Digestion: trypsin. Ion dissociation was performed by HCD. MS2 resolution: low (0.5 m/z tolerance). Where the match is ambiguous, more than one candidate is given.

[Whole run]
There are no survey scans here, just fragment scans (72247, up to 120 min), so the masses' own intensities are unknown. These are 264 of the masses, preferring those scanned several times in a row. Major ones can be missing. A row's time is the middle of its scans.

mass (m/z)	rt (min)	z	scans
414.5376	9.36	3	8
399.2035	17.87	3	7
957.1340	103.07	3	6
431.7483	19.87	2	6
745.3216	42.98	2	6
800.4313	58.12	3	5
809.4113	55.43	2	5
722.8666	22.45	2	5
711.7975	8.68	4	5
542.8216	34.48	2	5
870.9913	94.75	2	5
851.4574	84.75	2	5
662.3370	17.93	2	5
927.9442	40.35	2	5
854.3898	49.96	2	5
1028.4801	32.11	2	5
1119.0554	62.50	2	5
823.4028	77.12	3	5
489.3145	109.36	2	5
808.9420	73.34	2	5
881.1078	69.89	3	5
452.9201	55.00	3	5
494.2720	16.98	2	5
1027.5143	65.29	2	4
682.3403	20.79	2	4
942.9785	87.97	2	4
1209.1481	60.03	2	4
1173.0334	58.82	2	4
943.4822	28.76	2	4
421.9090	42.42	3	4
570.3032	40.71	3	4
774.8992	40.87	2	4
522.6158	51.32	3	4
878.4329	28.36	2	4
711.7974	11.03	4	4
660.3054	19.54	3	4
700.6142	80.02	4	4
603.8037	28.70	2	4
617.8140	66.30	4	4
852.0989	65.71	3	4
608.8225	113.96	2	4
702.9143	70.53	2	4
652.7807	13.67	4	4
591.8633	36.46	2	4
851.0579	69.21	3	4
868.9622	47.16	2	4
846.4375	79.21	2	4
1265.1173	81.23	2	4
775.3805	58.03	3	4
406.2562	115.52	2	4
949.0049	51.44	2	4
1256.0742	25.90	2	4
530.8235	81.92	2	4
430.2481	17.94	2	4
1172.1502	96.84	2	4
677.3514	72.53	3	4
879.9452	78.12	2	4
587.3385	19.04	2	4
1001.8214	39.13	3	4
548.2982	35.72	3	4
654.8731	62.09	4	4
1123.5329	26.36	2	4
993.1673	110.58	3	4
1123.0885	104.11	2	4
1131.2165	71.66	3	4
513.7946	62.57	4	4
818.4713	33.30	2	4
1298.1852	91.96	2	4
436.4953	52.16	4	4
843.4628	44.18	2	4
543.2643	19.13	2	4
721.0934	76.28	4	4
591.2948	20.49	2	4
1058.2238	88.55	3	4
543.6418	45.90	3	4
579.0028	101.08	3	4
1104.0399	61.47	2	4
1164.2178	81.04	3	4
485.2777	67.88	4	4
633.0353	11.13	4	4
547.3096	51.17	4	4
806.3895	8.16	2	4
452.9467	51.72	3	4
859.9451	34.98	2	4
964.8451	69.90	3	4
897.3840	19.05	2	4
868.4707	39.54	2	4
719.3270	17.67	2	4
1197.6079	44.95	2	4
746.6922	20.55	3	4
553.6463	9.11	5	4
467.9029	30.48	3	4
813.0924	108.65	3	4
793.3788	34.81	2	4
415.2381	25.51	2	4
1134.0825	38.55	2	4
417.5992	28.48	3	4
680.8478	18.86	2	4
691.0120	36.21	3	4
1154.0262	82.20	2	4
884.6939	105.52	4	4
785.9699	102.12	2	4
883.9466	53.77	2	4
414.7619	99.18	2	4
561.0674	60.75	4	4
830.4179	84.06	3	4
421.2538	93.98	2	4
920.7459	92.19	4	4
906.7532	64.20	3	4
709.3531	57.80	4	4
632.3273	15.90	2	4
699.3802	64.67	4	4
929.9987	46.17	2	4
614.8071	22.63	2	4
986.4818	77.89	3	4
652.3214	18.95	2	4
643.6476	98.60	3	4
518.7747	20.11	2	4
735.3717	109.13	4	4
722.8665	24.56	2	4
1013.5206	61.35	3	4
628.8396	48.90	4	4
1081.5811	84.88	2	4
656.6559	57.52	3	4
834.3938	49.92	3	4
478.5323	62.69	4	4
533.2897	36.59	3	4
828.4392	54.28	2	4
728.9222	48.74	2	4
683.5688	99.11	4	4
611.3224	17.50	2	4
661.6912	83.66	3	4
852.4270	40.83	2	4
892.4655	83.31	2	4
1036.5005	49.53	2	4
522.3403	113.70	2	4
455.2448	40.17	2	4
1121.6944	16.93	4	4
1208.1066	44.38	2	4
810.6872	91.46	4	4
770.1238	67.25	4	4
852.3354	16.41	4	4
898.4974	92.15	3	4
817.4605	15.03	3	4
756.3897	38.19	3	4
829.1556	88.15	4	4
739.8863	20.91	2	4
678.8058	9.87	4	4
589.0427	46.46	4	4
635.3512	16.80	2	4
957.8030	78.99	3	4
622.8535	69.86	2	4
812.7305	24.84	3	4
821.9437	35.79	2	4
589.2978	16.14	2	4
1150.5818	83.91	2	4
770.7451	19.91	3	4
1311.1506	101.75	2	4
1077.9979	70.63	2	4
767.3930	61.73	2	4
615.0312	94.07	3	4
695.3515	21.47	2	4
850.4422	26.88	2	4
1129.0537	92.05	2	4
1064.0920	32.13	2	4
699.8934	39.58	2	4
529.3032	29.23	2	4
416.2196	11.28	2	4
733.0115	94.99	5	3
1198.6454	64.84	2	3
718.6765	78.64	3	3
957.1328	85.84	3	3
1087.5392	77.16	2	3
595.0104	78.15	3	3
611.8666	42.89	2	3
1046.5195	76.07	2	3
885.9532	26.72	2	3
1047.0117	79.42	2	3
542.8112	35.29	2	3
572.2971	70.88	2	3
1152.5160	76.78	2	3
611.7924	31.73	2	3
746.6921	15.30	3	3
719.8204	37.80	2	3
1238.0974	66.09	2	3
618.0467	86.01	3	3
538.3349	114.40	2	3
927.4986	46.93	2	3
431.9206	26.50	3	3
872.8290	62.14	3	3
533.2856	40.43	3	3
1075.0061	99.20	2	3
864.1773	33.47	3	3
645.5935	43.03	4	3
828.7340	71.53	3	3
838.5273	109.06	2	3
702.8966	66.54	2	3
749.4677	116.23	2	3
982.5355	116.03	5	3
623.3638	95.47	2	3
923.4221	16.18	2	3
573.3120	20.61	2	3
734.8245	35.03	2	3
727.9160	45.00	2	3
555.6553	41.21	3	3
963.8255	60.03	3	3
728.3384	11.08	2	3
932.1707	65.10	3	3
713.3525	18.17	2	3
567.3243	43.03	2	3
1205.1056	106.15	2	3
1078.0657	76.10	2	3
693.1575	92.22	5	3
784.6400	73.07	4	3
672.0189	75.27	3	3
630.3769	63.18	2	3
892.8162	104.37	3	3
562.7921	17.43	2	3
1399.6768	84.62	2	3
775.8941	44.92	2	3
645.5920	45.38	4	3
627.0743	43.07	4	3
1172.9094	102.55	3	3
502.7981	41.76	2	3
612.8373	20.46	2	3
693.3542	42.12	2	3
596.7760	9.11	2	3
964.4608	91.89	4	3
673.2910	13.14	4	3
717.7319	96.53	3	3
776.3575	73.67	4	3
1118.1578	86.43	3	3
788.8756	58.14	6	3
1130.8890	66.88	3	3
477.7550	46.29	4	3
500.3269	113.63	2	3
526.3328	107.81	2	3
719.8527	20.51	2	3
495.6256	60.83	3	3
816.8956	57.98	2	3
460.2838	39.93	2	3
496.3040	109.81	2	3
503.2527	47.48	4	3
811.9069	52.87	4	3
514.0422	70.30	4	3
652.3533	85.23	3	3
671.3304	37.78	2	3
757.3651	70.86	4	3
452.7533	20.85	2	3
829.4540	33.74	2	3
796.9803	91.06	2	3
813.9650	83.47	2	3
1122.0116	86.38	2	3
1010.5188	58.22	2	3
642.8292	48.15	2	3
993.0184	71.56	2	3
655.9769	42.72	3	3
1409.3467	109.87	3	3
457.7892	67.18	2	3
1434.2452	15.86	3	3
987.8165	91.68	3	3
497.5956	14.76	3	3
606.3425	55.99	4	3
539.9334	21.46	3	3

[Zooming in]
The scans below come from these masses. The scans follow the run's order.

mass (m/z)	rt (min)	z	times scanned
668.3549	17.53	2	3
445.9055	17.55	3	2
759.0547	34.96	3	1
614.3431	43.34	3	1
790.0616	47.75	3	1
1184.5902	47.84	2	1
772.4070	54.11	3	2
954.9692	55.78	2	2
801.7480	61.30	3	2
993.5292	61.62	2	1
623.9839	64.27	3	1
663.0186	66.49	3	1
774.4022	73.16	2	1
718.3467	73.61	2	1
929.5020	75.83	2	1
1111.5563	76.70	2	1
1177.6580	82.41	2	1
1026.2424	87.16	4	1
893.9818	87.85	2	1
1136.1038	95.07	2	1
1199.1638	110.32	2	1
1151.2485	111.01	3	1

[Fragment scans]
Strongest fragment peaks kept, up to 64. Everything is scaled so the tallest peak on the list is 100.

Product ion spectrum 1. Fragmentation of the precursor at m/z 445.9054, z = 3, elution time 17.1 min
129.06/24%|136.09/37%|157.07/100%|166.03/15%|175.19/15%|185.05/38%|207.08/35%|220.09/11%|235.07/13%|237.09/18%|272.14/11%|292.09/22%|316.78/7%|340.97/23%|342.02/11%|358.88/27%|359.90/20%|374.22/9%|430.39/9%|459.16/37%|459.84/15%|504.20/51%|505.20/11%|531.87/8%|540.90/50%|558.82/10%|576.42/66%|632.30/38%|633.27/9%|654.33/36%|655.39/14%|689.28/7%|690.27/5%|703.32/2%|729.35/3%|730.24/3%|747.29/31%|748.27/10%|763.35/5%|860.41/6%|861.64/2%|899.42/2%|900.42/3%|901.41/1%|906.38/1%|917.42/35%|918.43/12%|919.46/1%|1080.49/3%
Best candidate: ALAYGLDKGTGNR - 99%
Assignments:
136.09 imm Y
157.07 a2 or y1-H2O
175.19 y1
185.05 b2
272.14 y2-NH3
316.78 y6²⁺
374.22 y7²⁺
459.16 y9²⁺
504.20 y5
505.20 y5 iso1
531.87 y10-H2O²⁺
540.90 y10²⁺
576.42 y11²⁺
632.30 y6
633.27 y6 iso1
729.35 y7-H2O
730.24 y7-NH3
747.29 y7
748.27 y7 iso1
860.41 y8
900.42 y9-NH3
901.41 y9-NH3 iso1
917.42 y9
918.43 y9 iso1
1080.49 y10

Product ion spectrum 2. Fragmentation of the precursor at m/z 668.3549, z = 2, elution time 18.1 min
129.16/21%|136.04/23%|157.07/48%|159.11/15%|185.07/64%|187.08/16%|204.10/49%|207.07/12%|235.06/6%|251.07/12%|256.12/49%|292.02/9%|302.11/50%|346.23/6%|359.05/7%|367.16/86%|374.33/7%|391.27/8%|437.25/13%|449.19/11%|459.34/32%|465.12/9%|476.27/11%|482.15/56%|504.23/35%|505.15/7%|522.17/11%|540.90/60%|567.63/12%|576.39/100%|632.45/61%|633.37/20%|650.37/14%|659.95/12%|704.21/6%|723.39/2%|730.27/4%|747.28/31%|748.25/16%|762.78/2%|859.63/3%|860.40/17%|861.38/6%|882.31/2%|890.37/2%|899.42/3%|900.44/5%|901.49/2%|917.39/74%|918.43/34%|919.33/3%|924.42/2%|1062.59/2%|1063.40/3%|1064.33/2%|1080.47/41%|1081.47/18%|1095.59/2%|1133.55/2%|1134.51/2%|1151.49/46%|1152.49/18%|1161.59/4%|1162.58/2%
Same neutral mass as scan 1, in a different charge state. Shared peaks include scan 1's y7, y7²⁺, y8, y9, y9²⁺, y10, y10²⁺ and y11²⁺.
Best candidate: ALAYGLDKGTGNR - 99%
Assignments:
136.04 imm Y
157.07 a2 or y1-H2O
185.07 b2
256.12 b3
346.23 y3
374.33 y7²⁺
391.27 a4
459.34 y9²⁺
476.27 b5
504.23 y5
505.15 y5 iso1
540.90 y10²⁺
576.39 y11²⁺
632.45 y6
633.37 y6 iso1
704.21 b7
730.27 y7-NH3
747.28 y7
748.25 y7 iso1
860.40 y8
899.42 y9-H2O
900.44 y9-NH3
901.49 y9-NH3 iso1
917.39 y9
918.43 y9 iso1
1062.59 y10-H2O
1063.40 y10-NH3
1064.33 y10-NH3 iso1
1080.47 y10
1081.47 y10 iso1
1151.49 y11
1152.49 y11 iso1
1161.59 b12
1162.58 b12 iso1

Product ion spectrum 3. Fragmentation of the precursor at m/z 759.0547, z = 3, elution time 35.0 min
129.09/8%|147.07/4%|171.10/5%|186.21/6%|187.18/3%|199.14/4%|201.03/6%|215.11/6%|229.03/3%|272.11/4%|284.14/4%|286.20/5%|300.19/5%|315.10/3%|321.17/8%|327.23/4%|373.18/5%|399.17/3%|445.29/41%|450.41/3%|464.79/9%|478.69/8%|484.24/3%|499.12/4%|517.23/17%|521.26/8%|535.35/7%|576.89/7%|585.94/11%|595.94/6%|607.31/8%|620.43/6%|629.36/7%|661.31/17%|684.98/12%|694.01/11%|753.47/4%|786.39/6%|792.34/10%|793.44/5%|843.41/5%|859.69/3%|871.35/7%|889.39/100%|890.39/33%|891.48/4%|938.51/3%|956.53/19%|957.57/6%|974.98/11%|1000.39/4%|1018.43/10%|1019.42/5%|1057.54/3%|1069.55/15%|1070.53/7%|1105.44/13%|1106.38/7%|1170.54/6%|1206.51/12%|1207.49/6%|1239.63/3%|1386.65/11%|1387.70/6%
Best candidate: none found

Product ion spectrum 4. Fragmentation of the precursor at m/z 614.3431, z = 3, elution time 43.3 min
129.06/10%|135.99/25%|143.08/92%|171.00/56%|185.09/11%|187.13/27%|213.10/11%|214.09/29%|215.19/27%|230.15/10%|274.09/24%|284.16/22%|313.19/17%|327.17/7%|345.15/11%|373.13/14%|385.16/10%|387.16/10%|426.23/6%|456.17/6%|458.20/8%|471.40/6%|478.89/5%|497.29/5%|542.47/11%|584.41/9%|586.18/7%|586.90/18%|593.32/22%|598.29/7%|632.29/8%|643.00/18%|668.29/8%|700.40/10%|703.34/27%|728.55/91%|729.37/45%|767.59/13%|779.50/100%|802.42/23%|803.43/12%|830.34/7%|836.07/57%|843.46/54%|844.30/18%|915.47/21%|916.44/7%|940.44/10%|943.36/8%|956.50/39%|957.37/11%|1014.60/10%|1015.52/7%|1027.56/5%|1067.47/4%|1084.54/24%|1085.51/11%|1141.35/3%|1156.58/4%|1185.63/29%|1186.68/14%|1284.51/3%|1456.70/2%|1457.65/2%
Best candidate: AVITGDVTQIDLPRNTK - 99%
Assignments:
129.06 y1-H2O
143.08 a2
171.00 b2
230.15 y2-H2O
284.16 b3
345.15 y3-NH3
385.16 b4
478.89 y8²⁺
584.41 y10-H2O²⁺
593.32 y10²⁺
598.29 y5-NH3
643.00 y11²⁺
700.40 y12²⁺
728.55 y6
729.37 y6 iso1
779.50 y14²⁺
836.07 y15²⁺
843.46 y7
844.30 y7 iso1
956.50 y8
957.37 y8 iso1
1067.47 y9-NH3
1084.54 y9
1085.51 y9 iso1
1185.63 y10
1186.68 y10 iso1
1456.70 y13
1457.65 y13 iso1

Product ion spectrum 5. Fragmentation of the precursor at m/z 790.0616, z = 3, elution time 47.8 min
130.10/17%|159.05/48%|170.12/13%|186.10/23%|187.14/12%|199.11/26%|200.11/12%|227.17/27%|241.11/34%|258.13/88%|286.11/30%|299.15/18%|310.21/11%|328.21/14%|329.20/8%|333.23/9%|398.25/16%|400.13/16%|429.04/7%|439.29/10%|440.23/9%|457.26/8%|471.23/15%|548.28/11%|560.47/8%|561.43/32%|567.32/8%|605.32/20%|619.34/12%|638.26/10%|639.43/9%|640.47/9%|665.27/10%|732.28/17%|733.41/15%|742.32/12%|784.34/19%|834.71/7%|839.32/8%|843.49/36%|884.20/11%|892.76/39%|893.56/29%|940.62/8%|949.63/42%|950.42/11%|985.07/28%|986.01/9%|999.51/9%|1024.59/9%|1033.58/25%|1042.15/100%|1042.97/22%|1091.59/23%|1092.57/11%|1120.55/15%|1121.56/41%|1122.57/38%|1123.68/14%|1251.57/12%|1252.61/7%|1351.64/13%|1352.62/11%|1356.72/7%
Best candidate: WVNALVSELNDKEQHGSQWK - 99%
Assignments:
130.10 y1-NH3
159.05 imm W
258.13 a2
286.11 b2
333.23 y2
400.13 b3
471.23 b4
548.28 y4
567.32 b5-NH3
605.32 y5
665.27 b6-H2O
742.32 y6
784.34 precursor-H2O³⁺
843.49 y14²⁺
892.76 y15²⁺
940.62 y16-H2O²⁺
949.63 y16²⁺
985.07 y17²⁺
999.51 y8
1042.15 y18²⁺
1091.59 y19²⁺
1351.64 b12-H2O
1352.62 b12-H2O iso1
1356.72 y11

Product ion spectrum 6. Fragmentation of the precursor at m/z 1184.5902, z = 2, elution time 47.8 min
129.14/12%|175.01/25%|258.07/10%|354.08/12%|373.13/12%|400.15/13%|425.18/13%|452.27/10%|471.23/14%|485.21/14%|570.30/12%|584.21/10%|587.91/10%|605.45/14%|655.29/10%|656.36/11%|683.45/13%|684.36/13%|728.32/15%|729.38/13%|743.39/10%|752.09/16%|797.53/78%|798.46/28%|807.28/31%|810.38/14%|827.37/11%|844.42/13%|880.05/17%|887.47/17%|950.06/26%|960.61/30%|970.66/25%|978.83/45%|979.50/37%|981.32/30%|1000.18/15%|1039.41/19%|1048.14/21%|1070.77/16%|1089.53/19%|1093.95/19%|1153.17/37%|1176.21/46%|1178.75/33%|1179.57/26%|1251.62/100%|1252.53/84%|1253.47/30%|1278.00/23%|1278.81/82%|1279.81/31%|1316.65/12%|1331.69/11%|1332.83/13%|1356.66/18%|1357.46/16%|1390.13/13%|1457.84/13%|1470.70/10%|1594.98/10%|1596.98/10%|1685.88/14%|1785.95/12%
The same neutral mass as scan 5, in a different charge state and at about the same time. The peaks in common include that scan's b3, b4, y5 and y11.
Best candidate: WVNALVSELNDKEQHGSQWK - 90%
Assignments:
129.14 y1-H2O
258.07 a2
400.15 b3
471.23 b4
584.21 b5
605.45 y5
655.29 a6
683.45 b6
1356.66 y11
1357.46 y11 iso1
1685.88 y14

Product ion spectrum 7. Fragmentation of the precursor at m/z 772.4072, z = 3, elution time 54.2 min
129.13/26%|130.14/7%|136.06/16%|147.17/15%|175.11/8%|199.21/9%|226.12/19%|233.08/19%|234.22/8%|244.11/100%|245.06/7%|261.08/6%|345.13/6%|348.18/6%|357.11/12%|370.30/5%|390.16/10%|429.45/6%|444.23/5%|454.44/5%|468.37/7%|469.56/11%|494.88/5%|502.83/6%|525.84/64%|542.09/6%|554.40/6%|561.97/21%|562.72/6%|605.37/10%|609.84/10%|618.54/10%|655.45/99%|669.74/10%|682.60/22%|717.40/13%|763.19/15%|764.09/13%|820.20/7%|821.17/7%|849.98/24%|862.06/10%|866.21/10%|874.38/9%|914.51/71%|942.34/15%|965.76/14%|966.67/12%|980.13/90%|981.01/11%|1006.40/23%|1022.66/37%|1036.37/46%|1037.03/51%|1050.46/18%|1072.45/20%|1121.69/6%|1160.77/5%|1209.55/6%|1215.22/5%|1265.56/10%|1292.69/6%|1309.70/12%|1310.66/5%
Best candidate: RRLVITPVDGSDPYEEMIPK - 99%
Assignments:
129.13 a1 or y1-H2O
136.06 imm Y
147.17 y1
226.12 y2-H2O
244.11 y2
357.11 y3
468.37 b8²⁺
525.84 b9²⁺
554.40 b10²⁺
655.45 b12²⁺
849.98 b15²⁺
914.51 b16²⁺
980.13 b17²⁺
1006.40 y8
1022.66 a9
1036.37 b18²⁺
1050.46 b9
1121.69 y9
1265.56 y11
1292.69 b12-NH3
1309.70 b12
1310.66 b12 iso1

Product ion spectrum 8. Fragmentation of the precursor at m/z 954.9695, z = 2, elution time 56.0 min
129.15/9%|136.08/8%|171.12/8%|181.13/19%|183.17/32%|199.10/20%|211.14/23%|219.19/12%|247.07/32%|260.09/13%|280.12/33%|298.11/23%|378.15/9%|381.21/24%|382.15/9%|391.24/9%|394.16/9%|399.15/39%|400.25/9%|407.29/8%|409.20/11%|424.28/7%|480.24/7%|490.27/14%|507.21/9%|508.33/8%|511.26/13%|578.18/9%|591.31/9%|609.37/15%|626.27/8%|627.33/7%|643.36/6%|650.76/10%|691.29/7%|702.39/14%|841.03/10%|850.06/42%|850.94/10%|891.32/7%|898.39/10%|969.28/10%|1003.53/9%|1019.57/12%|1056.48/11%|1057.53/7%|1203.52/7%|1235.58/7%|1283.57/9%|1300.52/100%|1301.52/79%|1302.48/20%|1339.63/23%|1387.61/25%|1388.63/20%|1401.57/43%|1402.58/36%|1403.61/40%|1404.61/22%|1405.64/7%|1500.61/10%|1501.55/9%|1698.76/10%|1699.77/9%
Best candidate: PLPTVTPFSASNADSYNK - 99%
Assignments:
129.15 y1-H2O
136.08 imm Y
183.17 a2
211.14 b2
280.12 a3
381.21 a4
391.24 b4-H2O
407.29 y3-NH3
409.20 b4
424.28 y3
480.24 a5
490.27 b5-H2O
508.33 b5
511.26 y4
591.31 b6-H2O
609.37 b6
626.27 y5
650.76 y12²⁺
841.03 y16-H2O²⁺
850.06 y16²⁺
898.39 y8
969.28 y9
1056.48 y10
1057.53 y10 iso1
1203.52 y11
1283.57 b13 or y12-NH3
1300.52 y12
1301.52 y12 iso1
1401.57 y13
1402.58 y13 iso1
1500.61 y14
1501.55 y14 iso1
1698.76 y16
1699.77 y16 iso1

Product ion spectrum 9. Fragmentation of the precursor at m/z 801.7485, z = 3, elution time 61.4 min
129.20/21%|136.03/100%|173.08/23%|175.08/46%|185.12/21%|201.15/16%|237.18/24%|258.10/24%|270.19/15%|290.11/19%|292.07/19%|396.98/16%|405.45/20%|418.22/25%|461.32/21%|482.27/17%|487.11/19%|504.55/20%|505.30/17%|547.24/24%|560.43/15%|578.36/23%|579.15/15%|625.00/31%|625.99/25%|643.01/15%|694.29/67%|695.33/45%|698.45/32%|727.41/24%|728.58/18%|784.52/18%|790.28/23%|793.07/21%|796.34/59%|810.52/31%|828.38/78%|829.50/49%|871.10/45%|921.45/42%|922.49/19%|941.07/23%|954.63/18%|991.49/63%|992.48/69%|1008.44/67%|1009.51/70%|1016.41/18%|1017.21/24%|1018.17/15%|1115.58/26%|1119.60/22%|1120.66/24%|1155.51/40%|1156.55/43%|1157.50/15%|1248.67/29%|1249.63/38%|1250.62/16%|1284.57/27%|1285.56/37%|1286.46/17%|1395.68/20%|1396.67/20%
Best candidate: IRVIGSTTYQEFSNIFEKDR - 99%
Assignments:
136.03 imm Y
175.08 y1
185.12 b3²⁺
270.19 b2 or b5²⁺
290.11 y2
418.22 y3
461.32 y7²⁺
482.27 b4
547.24 y4
560.43 b10²⁺
578.36 y9²⁺
625.00 b11²⁺
643.01 y10²⁺
694.29 y5
698.45 b12²⁺
727.41 b7
810.52 b8-H2O
828.38 b8
829.50 b8 iso1
921.45 y7
922.49 y7 iso1
991.49 b9
1008.44 y8
1119.60 b10
1155.51 y9
1248.67 b11
1284.57 y10
1395.68 b12
1396.67 b12 iso1

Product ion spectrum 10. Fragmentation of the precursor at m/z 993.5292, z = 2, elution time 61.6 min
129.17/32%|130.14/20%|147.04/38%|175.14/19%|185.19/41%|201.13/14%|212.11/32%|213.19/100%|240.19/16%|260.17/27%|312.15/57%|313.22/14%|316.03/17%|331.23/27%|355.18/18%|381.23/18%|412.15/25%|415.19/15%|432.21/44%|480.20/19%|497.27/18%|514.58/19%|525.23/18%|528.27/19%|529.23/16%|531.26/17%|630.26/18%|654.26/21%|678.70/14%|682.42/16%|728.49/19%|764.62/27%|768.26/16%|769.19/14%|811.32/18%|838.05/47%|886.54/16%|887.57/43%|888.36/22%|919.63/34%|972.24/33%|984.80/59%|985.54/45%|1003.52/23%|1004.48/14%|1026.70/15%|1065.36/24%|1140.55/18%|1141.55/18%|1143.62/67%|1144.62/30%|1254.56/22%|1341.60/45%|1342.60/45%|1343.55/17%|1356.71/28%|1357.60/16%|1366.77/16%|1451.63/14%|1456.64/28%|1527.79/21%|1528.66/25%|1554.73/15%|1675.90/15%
Best candidate: IVVFSVSNHEEDVVTALK - 99%
Assignments:
129.17 y1-H2O
147.04 y1
185.19 a2
213.19 b2
260.17 y2
312.15 b3
331.23 y3
415.19 y4-NH3
432.21 y4
528.27 b5-H2O
531.26 y5
630.26 y6
728.49 b13²⁺ or y7-NH3
764.62 y14²⁺
838.05 y15²⁺
887.57 y16²⁺
984.80 precursor-H2O²⁺
1003.52 y9
1004.48 y9 iso1
1140.55 y10
1254.56 y11
1341.60 y12
1342.60 y12 iso1
1356.71 b12
1357.60 b12 iso1
1527.79 y14
1554.73 b14

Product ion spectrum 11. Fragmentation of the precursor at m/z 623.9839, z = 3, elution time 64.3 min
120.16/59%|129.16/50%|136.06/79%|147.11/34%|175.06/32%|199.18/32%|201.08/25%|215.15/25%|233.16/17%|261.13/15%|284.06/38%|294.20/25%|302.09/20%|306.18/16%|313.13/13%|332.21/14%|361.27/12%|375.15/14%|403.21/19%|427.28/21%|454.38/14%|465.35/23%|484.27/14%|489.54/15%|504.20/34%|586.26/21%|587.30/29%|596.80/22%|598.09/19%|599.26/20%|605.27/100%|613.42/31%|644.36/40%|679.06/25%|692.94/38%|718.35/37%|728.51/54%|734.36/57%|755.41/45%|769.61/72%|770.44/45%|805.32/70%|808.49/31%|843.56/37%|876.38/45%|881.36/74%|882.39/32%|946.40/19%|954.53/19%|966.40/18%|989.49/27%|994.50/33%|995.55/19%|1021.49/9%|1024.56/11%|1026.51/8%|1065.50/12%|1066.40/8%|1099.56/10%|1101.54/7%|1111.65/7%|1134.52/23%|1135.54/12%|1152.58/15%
Best candidate: VFERDSFLASLTEAER - 99%
Assignments:
120.16 imm F
175.06 y1
375.15 y3
403.21 y7²⁺
504.20 y4
587.30 y5-H2O
605.27 y5
718.35 y6
734.36 b6
805.32 y7
876.38 y8
881.36 b7
882.39 b7 iso1
989.49 y9
994.50 b8
995.55 b8 iso1
1065.50 b9
1066.40 b9 iso1
1134.52 b10-H2O
1135.54 b10-H2O iso1
1152.58 b10

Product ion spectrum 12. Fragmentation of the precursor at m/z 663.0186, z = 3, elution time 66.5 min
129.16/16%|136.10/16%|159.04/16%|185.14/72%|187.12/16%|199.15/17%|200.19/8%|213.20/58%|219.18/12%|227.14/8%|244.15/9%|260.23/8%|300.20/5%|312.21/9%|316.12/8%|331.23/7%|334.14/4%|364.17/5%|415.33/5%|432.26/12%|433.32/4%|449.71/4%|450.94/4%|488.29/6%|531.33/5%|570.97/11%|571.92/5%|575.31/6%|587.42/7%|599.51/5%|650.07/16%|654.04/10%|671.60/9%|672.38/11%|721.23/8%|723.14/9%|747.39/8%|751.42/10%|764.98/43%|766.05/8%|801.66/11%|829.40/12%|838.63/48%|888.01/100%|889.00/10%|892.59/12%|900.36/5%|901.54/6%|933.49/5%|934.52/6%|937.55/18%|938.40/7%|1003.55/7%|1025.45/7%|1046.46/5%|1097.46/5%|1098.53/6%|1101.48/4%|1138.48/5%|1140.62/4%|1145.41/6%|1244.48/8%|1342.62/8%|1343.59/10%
Against scan 10, this peptide measures about 0.99 Da heavier. Shared peaks include scan 10's y2, y3, y4, y5, y9, y10, y14²⁺ and y16²⁺.
Best candidate: IVVFSVSN[Deamidated]HEEDVVTALK - 95%
Assignments:
129.16 y1-H2O
185.14 a2
213.20 b2
260.23 y2
312.21 b3
331.23 y3
415.33 y4-NH3
432.26 y4
433.32 y4 iso1
531.33 y5
570.97 y10²⁺
671.60 y12²⁺
721.23 y13²⁺
764.98 y14²⁺
838.63 y15²⁺
888.01 y16²⁺
937.55 y17²⁺
1003.55 y9
1140.62 y10
1342.62 y12

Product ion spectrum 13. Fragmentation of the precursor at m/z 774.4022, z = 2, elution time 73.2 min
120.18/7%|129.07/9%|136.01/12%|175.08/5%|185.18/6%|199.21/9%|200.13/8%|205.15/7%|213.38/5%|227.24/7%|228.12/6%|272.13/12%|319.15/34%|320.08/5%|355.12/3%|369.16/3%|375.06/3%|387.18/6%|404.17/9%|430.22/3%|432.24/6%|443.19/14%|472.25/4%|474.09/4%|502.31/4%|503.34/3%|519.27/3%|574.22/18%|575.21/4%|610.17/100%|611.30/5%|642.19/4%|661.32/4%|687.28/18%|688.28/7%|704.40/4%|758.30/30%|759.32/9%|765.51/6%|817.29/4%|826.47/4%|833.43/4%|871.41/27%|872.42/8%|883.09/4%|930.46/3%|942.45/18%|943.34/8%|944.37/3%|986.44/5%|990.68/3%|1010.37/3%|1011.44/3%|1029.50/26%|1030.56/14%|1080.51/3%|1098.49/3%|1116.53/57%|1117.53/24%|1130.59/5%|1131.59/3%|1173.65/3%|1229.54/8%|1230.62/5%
Best candidate: FGNLSSALAIMGNPR - 99%
Assignments:
175.08 y1
205.15 b2
272.13 y2
319.15 b3
369.16 y3-NH3
404.17 a4
432.24 b4
443.19 y4
502.31 b5-NH3
519.27 b5
574.22 y5
575.21 y5 iso1
687.28 y6
688.28 y6 iso1
758.30 y7
759.32 y7 iso1
765.51 precursor-H2O²⁺
833.43 a9
871.41 y8
872.42 y8 iso1
942.45 y9
943.34 y9 iso1
1029.50 y10
1030.56 y10 iso1
1098.49 y11-H2O
1116.53 y11
1117.53 y11 iso1
1229.54 y12
1230.62 y12 iso1

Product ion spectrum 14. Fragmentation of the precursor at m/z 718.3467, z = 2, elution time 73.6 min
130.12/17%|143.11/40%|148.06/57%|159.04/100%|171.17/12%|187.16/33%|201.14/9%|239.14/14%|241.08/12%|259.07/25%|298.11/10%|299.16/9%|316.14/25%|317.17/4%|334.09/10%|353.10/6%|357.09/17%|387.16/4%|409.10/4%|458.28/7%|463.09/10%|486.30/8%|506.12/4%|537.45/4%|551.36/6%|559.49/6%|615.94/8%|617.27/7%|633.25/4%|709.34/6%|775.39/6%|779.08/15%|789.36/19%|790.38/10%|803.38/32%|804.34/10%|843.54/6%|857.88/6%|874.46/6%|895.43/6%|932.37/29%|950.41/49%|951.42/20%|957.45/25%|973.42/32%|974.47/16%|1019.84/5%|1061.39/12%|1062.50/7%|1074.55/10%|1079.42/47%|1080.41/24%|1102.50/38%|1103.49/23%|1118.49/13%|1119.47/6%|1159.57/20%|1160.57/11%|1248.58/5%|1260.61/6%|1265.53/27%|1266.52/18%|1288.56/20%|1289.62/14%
Best candidate: GLWEFRLAEGEE - 99%
Assignments:
143.11 a2
148.06 y1
159.04 imm W
171.17 b2
259.07 y2-H2O
316.14 y3-H2O
334.09 y3
357.09 b3
458.28 a4
463.09 y4
486.30 b4
633.25 b5
709.34 precursor-H2O²⁺
789.36 b6
790.38 b6 iso1
803.38 y7
804.34 y7 iso1
874.46 a7
932.37 y8-H2O
950.41 y8
951.42 y8 iso1
973.42 b8
974.47 b8 iso1
1061.39 y9-H2O
1074.55 a9
1079.42 y9
1080.41 y9 iso1
1102.50 b9
1103.49 b9 iso1
1159.57 b10
1160.57 b10 iso1
1248.58 y10-NH3
1260.61 a11
1265.53 y10
1266.52 y10 iso1
1288.56 b11
1289.62 b11 iso1

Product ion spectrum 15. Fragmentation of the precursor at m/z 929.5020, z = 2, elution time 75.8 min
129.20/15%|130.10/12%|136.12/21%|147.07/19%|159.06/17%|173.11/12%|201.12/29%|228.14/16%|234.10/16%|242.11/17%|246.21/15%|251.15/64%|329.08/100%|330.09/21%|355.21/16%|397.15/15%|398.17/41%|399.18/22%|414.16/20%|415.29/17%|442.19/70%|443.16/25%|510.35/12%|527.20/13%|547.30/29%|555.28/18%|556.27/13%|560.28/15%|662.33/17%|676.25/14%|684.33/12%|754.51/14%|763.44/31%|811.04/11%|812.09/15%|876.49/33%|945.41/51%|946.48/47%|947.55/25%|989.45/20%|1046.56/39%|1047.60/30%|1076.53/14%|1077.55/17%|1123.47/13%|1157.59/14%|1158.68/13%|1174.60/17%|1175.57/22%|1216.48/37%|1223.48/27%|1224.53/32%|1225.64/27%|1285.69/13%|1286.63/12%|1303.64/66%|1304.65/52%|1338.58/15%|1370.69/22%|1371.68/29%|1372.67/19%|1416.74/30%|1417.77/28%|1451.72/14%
Best candidate: AEQLIEQGIITDGMIVK - 99%
Assignments:
147.07 y1
173.11 a2
201.12 b2
228.14 y2-H2O
246.21 y2
329.08 b3
414.16 a4
442.19 b4
443.16 b4 iso1
527.20 a5
547.30 y5
555.28 b5
662.33 y6
684.33 b6
763.44 y7
876.49 y8
989.45 y9
1046.56 y10
1047.60 y10 iso1
1077.55 b10-H2O
1157.59 y11-NH3
1174.60 y11
1285.69 y12-H2O
1303.64 y12
1304.65 y12 iso1
1416.74 y13
1417.77 y13 iso1

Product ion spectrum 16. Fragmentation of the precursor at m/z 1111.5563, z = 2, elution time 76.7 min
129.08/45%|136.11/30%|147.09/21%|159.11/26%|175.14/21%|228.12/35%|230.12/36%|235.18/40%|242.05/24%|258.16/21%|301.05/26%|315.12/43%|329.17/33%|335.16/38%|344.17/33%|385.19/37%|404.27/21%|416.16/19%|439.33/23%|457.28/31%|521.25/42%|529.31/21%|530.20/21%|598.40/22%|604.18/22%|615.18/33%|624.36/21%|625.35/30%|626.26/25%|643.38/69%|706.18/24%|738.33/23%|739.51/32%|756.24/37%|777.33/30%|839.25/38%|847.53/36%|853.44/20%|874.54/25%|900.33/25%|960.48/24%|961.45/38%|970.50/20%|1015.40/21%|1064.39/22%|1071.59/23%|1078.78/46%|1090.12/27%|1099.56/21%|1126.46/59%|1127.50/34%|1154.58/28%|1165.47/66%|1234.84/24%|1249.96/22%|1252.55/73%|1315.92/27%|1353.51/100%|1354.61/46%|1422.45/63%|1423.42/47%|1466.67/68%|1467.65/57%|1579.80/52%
Best candidate: INTQWLLTSGTTEANAWKST - 99%
Assignments:
159.11 imm W
228.12 b2
301.05 a3
329.17 b3
335.16 y3
439.33 b4-H2O
457.28 b4
521.25 y4
625.35 b5-H2O
643.38 b5
706.18 y6
738.33 b6-H2O
756.24 b6
777.33 y7
874.54 y16-H2O²⁺
970.50 b8
1165.47 y11
1252.55 y12
1353.51 y13
1354.61 y13 iso1
1466.67 y14
1467.65 y14 iso1
1579.80 y15

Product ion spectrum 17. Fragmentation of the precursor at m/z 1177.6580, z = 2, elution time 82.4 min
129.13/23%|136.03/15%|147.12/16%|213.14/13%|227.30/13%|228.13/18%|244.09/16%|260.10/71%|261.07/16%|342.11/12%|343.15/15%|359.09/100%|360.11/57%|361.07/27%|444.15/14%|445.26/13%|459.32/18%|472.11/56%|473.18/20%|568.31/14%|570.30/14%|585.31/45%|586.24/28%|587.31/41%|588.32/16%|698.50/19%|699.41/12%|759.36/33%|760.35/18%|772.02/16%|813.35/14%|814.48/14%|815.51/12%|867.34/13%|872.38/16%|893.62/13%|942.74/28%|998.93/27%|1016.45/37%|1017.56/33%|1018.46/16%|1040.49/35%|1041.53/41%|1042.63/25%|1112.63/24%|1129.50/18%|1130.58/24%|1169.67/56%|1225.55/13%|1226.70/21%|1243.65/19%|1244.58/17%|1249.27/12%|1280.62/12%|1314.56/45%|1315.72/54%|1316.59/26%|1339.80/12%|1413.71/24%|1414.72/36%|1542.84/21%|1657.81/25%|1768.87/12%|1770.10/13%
Best candidate: MQVILLDKVANLGSLGDQVNVK - 99%
Assignments:
147.12 y1
228.13 y2-H2O
260.10 b2
342.11 b3-NH3 or y3-H2O
343.15 y3-NH3
359.09 b3
444.15 a4
459.32 y4
472.11 b4
473.18 b4 iso1
568.31 b5-NH3
570.30 y5-NH3
585.31 b5
587.31 y5
588.32 y5 iso1
759.36 y7
760.35 y7 iso1
813.35 b7
872.38 y8
1016.45 y10
1040.49 b9
1129.50 y11
1225.55 b11 or y12-H2O
1243.65 y12
1244.58 y12 iso1
1314.56 y13
1413.71 y14

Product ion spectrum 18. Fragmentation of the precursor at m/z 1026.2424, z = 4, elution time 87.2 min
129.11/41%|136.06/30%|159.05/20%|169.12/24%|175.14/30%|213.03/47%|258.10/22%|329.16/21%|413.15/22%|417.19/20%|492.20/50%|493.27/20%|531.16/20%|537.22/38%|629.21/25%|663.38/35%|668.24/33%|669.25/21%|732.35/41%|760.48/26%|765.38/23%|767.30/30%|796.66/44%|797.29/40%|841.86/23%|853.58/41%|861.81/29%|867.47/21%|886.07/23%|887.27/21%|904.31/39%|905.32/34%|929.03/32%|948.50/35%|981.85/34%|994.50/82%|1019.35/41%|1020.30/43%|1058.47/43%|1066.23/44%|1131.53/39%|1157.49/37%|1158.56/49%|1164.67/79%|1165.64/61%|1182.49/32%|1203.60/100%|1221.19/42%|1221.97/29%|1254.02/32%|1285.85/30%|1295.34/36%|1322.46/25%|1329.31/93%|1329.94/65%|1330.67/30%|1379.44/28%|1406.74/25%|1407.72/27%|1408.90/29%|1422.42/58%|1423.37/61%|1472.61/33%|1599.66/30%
Best candidate: KEYAPAEDPGVVSVSEIYQYYKEHGYETVVMGASFR with an M+3 precursor - 90%
Assignments:
136.06 imm Y
175.14 y1
258.10 b2
492.20 b4
493.27 b4 iso1
537.22 y5
629.21 b12²⁺
668.24 y6
765.38 b15²⁺
767.30 y7
904.31 b8
948.50 y24³⁺
1058.47 b10
1157.49 b11
1164.67 y19²⁺
1221.19 y20²⁺
1285.85 y21²⁺
1329.31 y22²⁺
1422.42 y24²⁺

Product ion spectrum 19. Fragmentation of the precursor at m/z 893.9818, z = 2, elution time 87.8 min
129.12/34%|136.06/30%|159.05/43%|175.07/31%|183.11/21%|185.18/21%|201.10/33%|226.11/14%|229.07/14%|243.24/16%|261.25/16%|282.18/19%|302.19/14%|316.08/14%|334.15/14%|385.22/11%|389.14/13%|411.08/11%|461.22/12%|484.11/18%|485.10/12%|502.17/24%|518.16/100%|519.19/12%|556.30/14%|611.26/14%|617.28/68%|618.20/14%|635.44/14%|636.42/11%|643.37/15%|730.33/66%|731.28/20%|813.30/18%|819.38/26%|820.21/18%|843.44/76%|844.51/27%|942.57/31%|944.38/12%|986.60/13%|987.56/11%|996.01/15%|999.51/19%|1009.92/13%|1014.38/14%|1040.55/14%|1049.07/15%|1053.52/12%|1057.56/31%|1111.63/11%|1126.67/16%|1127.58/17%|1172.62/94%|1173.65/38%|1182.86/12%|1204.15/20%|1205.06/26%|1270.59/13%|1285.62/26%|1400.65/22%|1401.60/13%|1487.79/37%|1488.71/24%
Best candidate: LSVSDIDDVILVGGQTR - 99%
Assignments:
175.07 y1
183.11 b2-H2O
201.10 b2
282.18 b3-H2O
461.22 y4
484.11 b5-H2O
502.17 b5
518.16 y5
519.19 y5 iso1
617.28 y6
618.20 y6 iso1
643.37 y12²⁺
730.33 b7 or y7
843.44 y8
844.51 y8 iso1
942.57 y9
944.38 b9
1040.55 y10-NH3
1057.56 y10
1172.62 y11
1173.65 y11 iso1
1285.62 y12
1400.65 y13
1401.60 y13 iso1
1487.79 y14
1488.71 y14 iso1

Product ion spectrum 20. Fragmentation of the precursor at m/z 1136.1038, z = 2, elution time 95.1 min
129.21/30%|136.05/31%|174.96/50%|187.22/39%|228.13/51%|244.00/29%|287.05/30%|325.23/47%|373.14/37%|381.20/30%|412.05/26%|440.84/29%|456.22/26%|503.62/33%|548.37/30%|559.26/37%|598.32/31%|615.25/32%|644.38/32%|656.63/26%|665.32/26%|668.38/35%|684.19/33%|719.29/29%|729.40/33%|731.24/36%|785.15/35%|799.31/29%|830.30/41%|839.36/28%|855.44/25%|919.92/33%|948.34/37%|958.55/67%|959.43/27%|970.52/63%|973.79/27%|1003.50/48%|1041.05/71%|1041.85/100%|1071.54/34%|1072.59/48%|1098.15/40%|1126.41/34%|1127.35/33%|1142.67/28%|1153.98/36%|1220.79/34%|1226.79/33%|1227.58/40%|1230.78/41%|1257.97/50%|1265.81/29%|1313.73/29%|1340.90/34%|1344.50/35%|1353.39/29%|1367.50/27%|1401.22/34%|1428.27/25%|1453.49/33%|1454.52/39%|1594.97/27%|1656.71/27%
Best candidate: VQMQEDDIQLLKSALADVVR - 90%
Assignments:
174.96 y1
228.13 b2
373.14 y3
559.26 y5
598.32 b5-H2O
731.24 b6
830.30 y8
958.55 y9
1071.54 y10
1313.73 b11

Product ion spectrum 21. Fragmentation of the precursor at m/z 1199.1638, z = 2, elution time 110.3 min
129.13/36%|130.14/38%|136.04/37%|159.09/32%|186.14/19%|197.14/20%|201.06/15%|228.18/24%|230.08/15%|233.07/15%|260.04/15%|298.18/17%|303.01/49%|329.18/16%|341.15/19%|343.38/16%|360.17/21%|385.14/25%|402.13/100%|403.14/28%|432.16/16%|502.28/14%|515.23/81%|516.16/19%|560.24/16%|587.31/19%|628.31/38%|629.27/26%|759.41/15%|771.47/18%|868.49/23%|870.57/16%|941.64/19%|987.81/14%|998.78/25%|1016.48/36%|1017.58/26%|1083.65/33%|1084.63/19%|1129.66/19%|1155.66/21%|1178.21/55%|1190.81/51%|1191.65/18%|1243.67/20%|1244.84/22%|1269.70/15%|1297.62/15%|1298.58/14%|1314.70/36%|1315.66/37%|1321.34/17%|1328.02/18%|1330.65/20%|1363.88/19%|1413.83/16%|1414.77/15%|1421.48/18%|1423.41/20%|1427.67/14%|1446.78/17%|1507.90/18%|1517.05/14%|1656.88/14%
Against scan 17, the neutral mass is about 43.01 Da heavier. The peaks in common include that scan's y5, y7, y10, y11, y12, y13 and y14. Moved by the same mass: that scan's b2 to 303.01, b3 to 402.13, b4 to 515.23, b5 to 628.31, b9 to 1083.65.
Best candidate: [Carbamyl]-MQVILLDKVANLGSLGDQVNVK - 85%
Assignments:
129.13 y1-H2O
228.18 y2-H2O
303.01 b2
360.17 y3
385.14 b3-NH3
402.13 b3
403.14 b3 iso1
515.23 b4
516.16 b4 iso1
587.31 y5
628.31 b5
759.41 y7
771.47 y15²⁺
998.78 y19²⁺
1016.48 y10
1017.58 y10 iso1
1083.65 b9
1084.63 b9 iso1
1129.66 y11
1243.67 y12
1297.62 y13-NH3
1298.58 y13-NH3 iso1
1314.70 y13
1315.66 y13 iso1
1413.83 y14
1414.77 y14 iso1
1656.88 y16

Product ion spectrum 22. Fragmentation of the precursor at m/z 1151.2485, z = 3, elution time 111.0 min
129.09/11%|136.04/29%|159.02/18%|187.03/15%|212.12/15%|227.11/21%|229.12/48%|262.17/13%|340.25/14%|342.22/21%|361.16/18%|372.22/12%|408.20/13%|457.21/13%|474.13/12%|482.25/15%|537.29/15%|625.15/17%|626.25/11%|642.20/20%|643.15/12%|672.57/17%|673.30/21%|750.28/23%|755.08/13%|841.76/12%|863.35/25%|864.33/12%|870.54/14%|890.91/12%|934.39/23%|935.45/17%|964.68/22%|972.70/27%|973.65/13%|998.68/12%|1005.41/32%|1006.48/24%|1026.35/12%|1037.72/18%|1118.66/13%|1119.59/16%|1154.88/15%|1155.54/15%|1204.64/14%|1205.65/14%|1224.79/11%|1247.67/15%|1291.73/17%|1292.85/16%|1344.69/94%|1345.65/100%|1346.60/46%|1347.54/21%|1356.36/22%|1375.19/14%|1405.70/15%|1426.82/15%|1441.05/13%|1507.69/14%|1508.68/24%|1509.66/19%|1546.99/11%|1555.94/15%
Best candidate: NNLDNAVEQLRQITGNYYPELAALNVENFK with an M+1 precursor - 35%; NNLDNAVEQLRQITGN[Deamidated]YYPELAALNVENFK - 25%; NNLDNAVEQLRQ[Deamidated]ITGNYYPELAALNVENFK - 15%
Assignments, assuming the first:
129.09 y1-H2O
136.04 imm Y
229.12 b2 or b4²⁺
342.22 b3
408.20 y3
457.21 b4
537.29 y4
625.15 b6-NH3
642.20 b6
750.28 y6
755.08 b13²⁺
863.35 y7
864.33 y7 iso1
890.91 b16²⁺
934.39 y8
935.45 y8 iso1
972.70 b17²⁺
1005.41 y9
1006.48 y9 iso1
1118.66 y10
1247.67 y11
1344.69 y12
1405.70 y24²⁺
1441.05 y25²⁺
1507.69 y13
1508.68 b13
1509.66 b13 iso1

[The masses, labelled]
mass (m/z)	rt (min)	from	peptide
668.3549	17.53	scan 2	ALAYGLDKGTGNR
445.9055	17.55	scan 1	ALAYGLDKGTGNR
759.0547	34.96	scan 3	not assigned
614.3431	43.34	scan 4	AVITGDVTQIDLPRNTK
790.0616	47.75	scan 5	WVNALVSELNDKEQHGSQWK
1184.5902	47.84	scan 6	WVNALVSELNDKEQHGSQWK
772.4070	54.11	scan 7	RRLVITPVDGSDPYEEMIPK
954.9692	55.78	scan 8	PLPTVTPFSASNADSYNK
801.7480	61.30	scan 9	IRVIGSTTYQEFSNIFEKDR
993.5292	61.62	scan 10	IVVFSVSNHEEDVVTALK
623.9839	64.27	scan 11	VFERDSFLASLTEAER
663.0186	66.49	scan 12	IVVFSVSN[Deamidated]HEEDVVTALK
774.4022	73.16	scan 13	FGNLSSALAIMGNPR
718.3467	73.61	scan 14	GLWEFRLAEGEE
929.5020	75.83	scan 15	AEQLIEQGIITDGMIVK
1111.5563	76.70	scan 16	INTQWLLTSGTTEANAWKST
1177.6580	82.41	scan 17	MQVILLDKVANLGSLGDQVNVK
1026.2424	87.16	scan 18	KEYAPAEDPGVVSVSEIYQYYKEHGYETVVMGASFR with an M+3 precursor
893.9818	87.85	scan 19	LSVSDIDDVILVGGQTR
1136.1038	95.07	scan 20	VQMQEDDIQLLKSALADVVR
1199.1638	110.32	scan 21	[Carbamyl]-MQVILLDKVANLGSLGDQVNVK
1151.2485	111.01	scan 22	NNLDNAVEQLRQITGNYYPELAALNVENFK with an M+1 precursor (only a guess)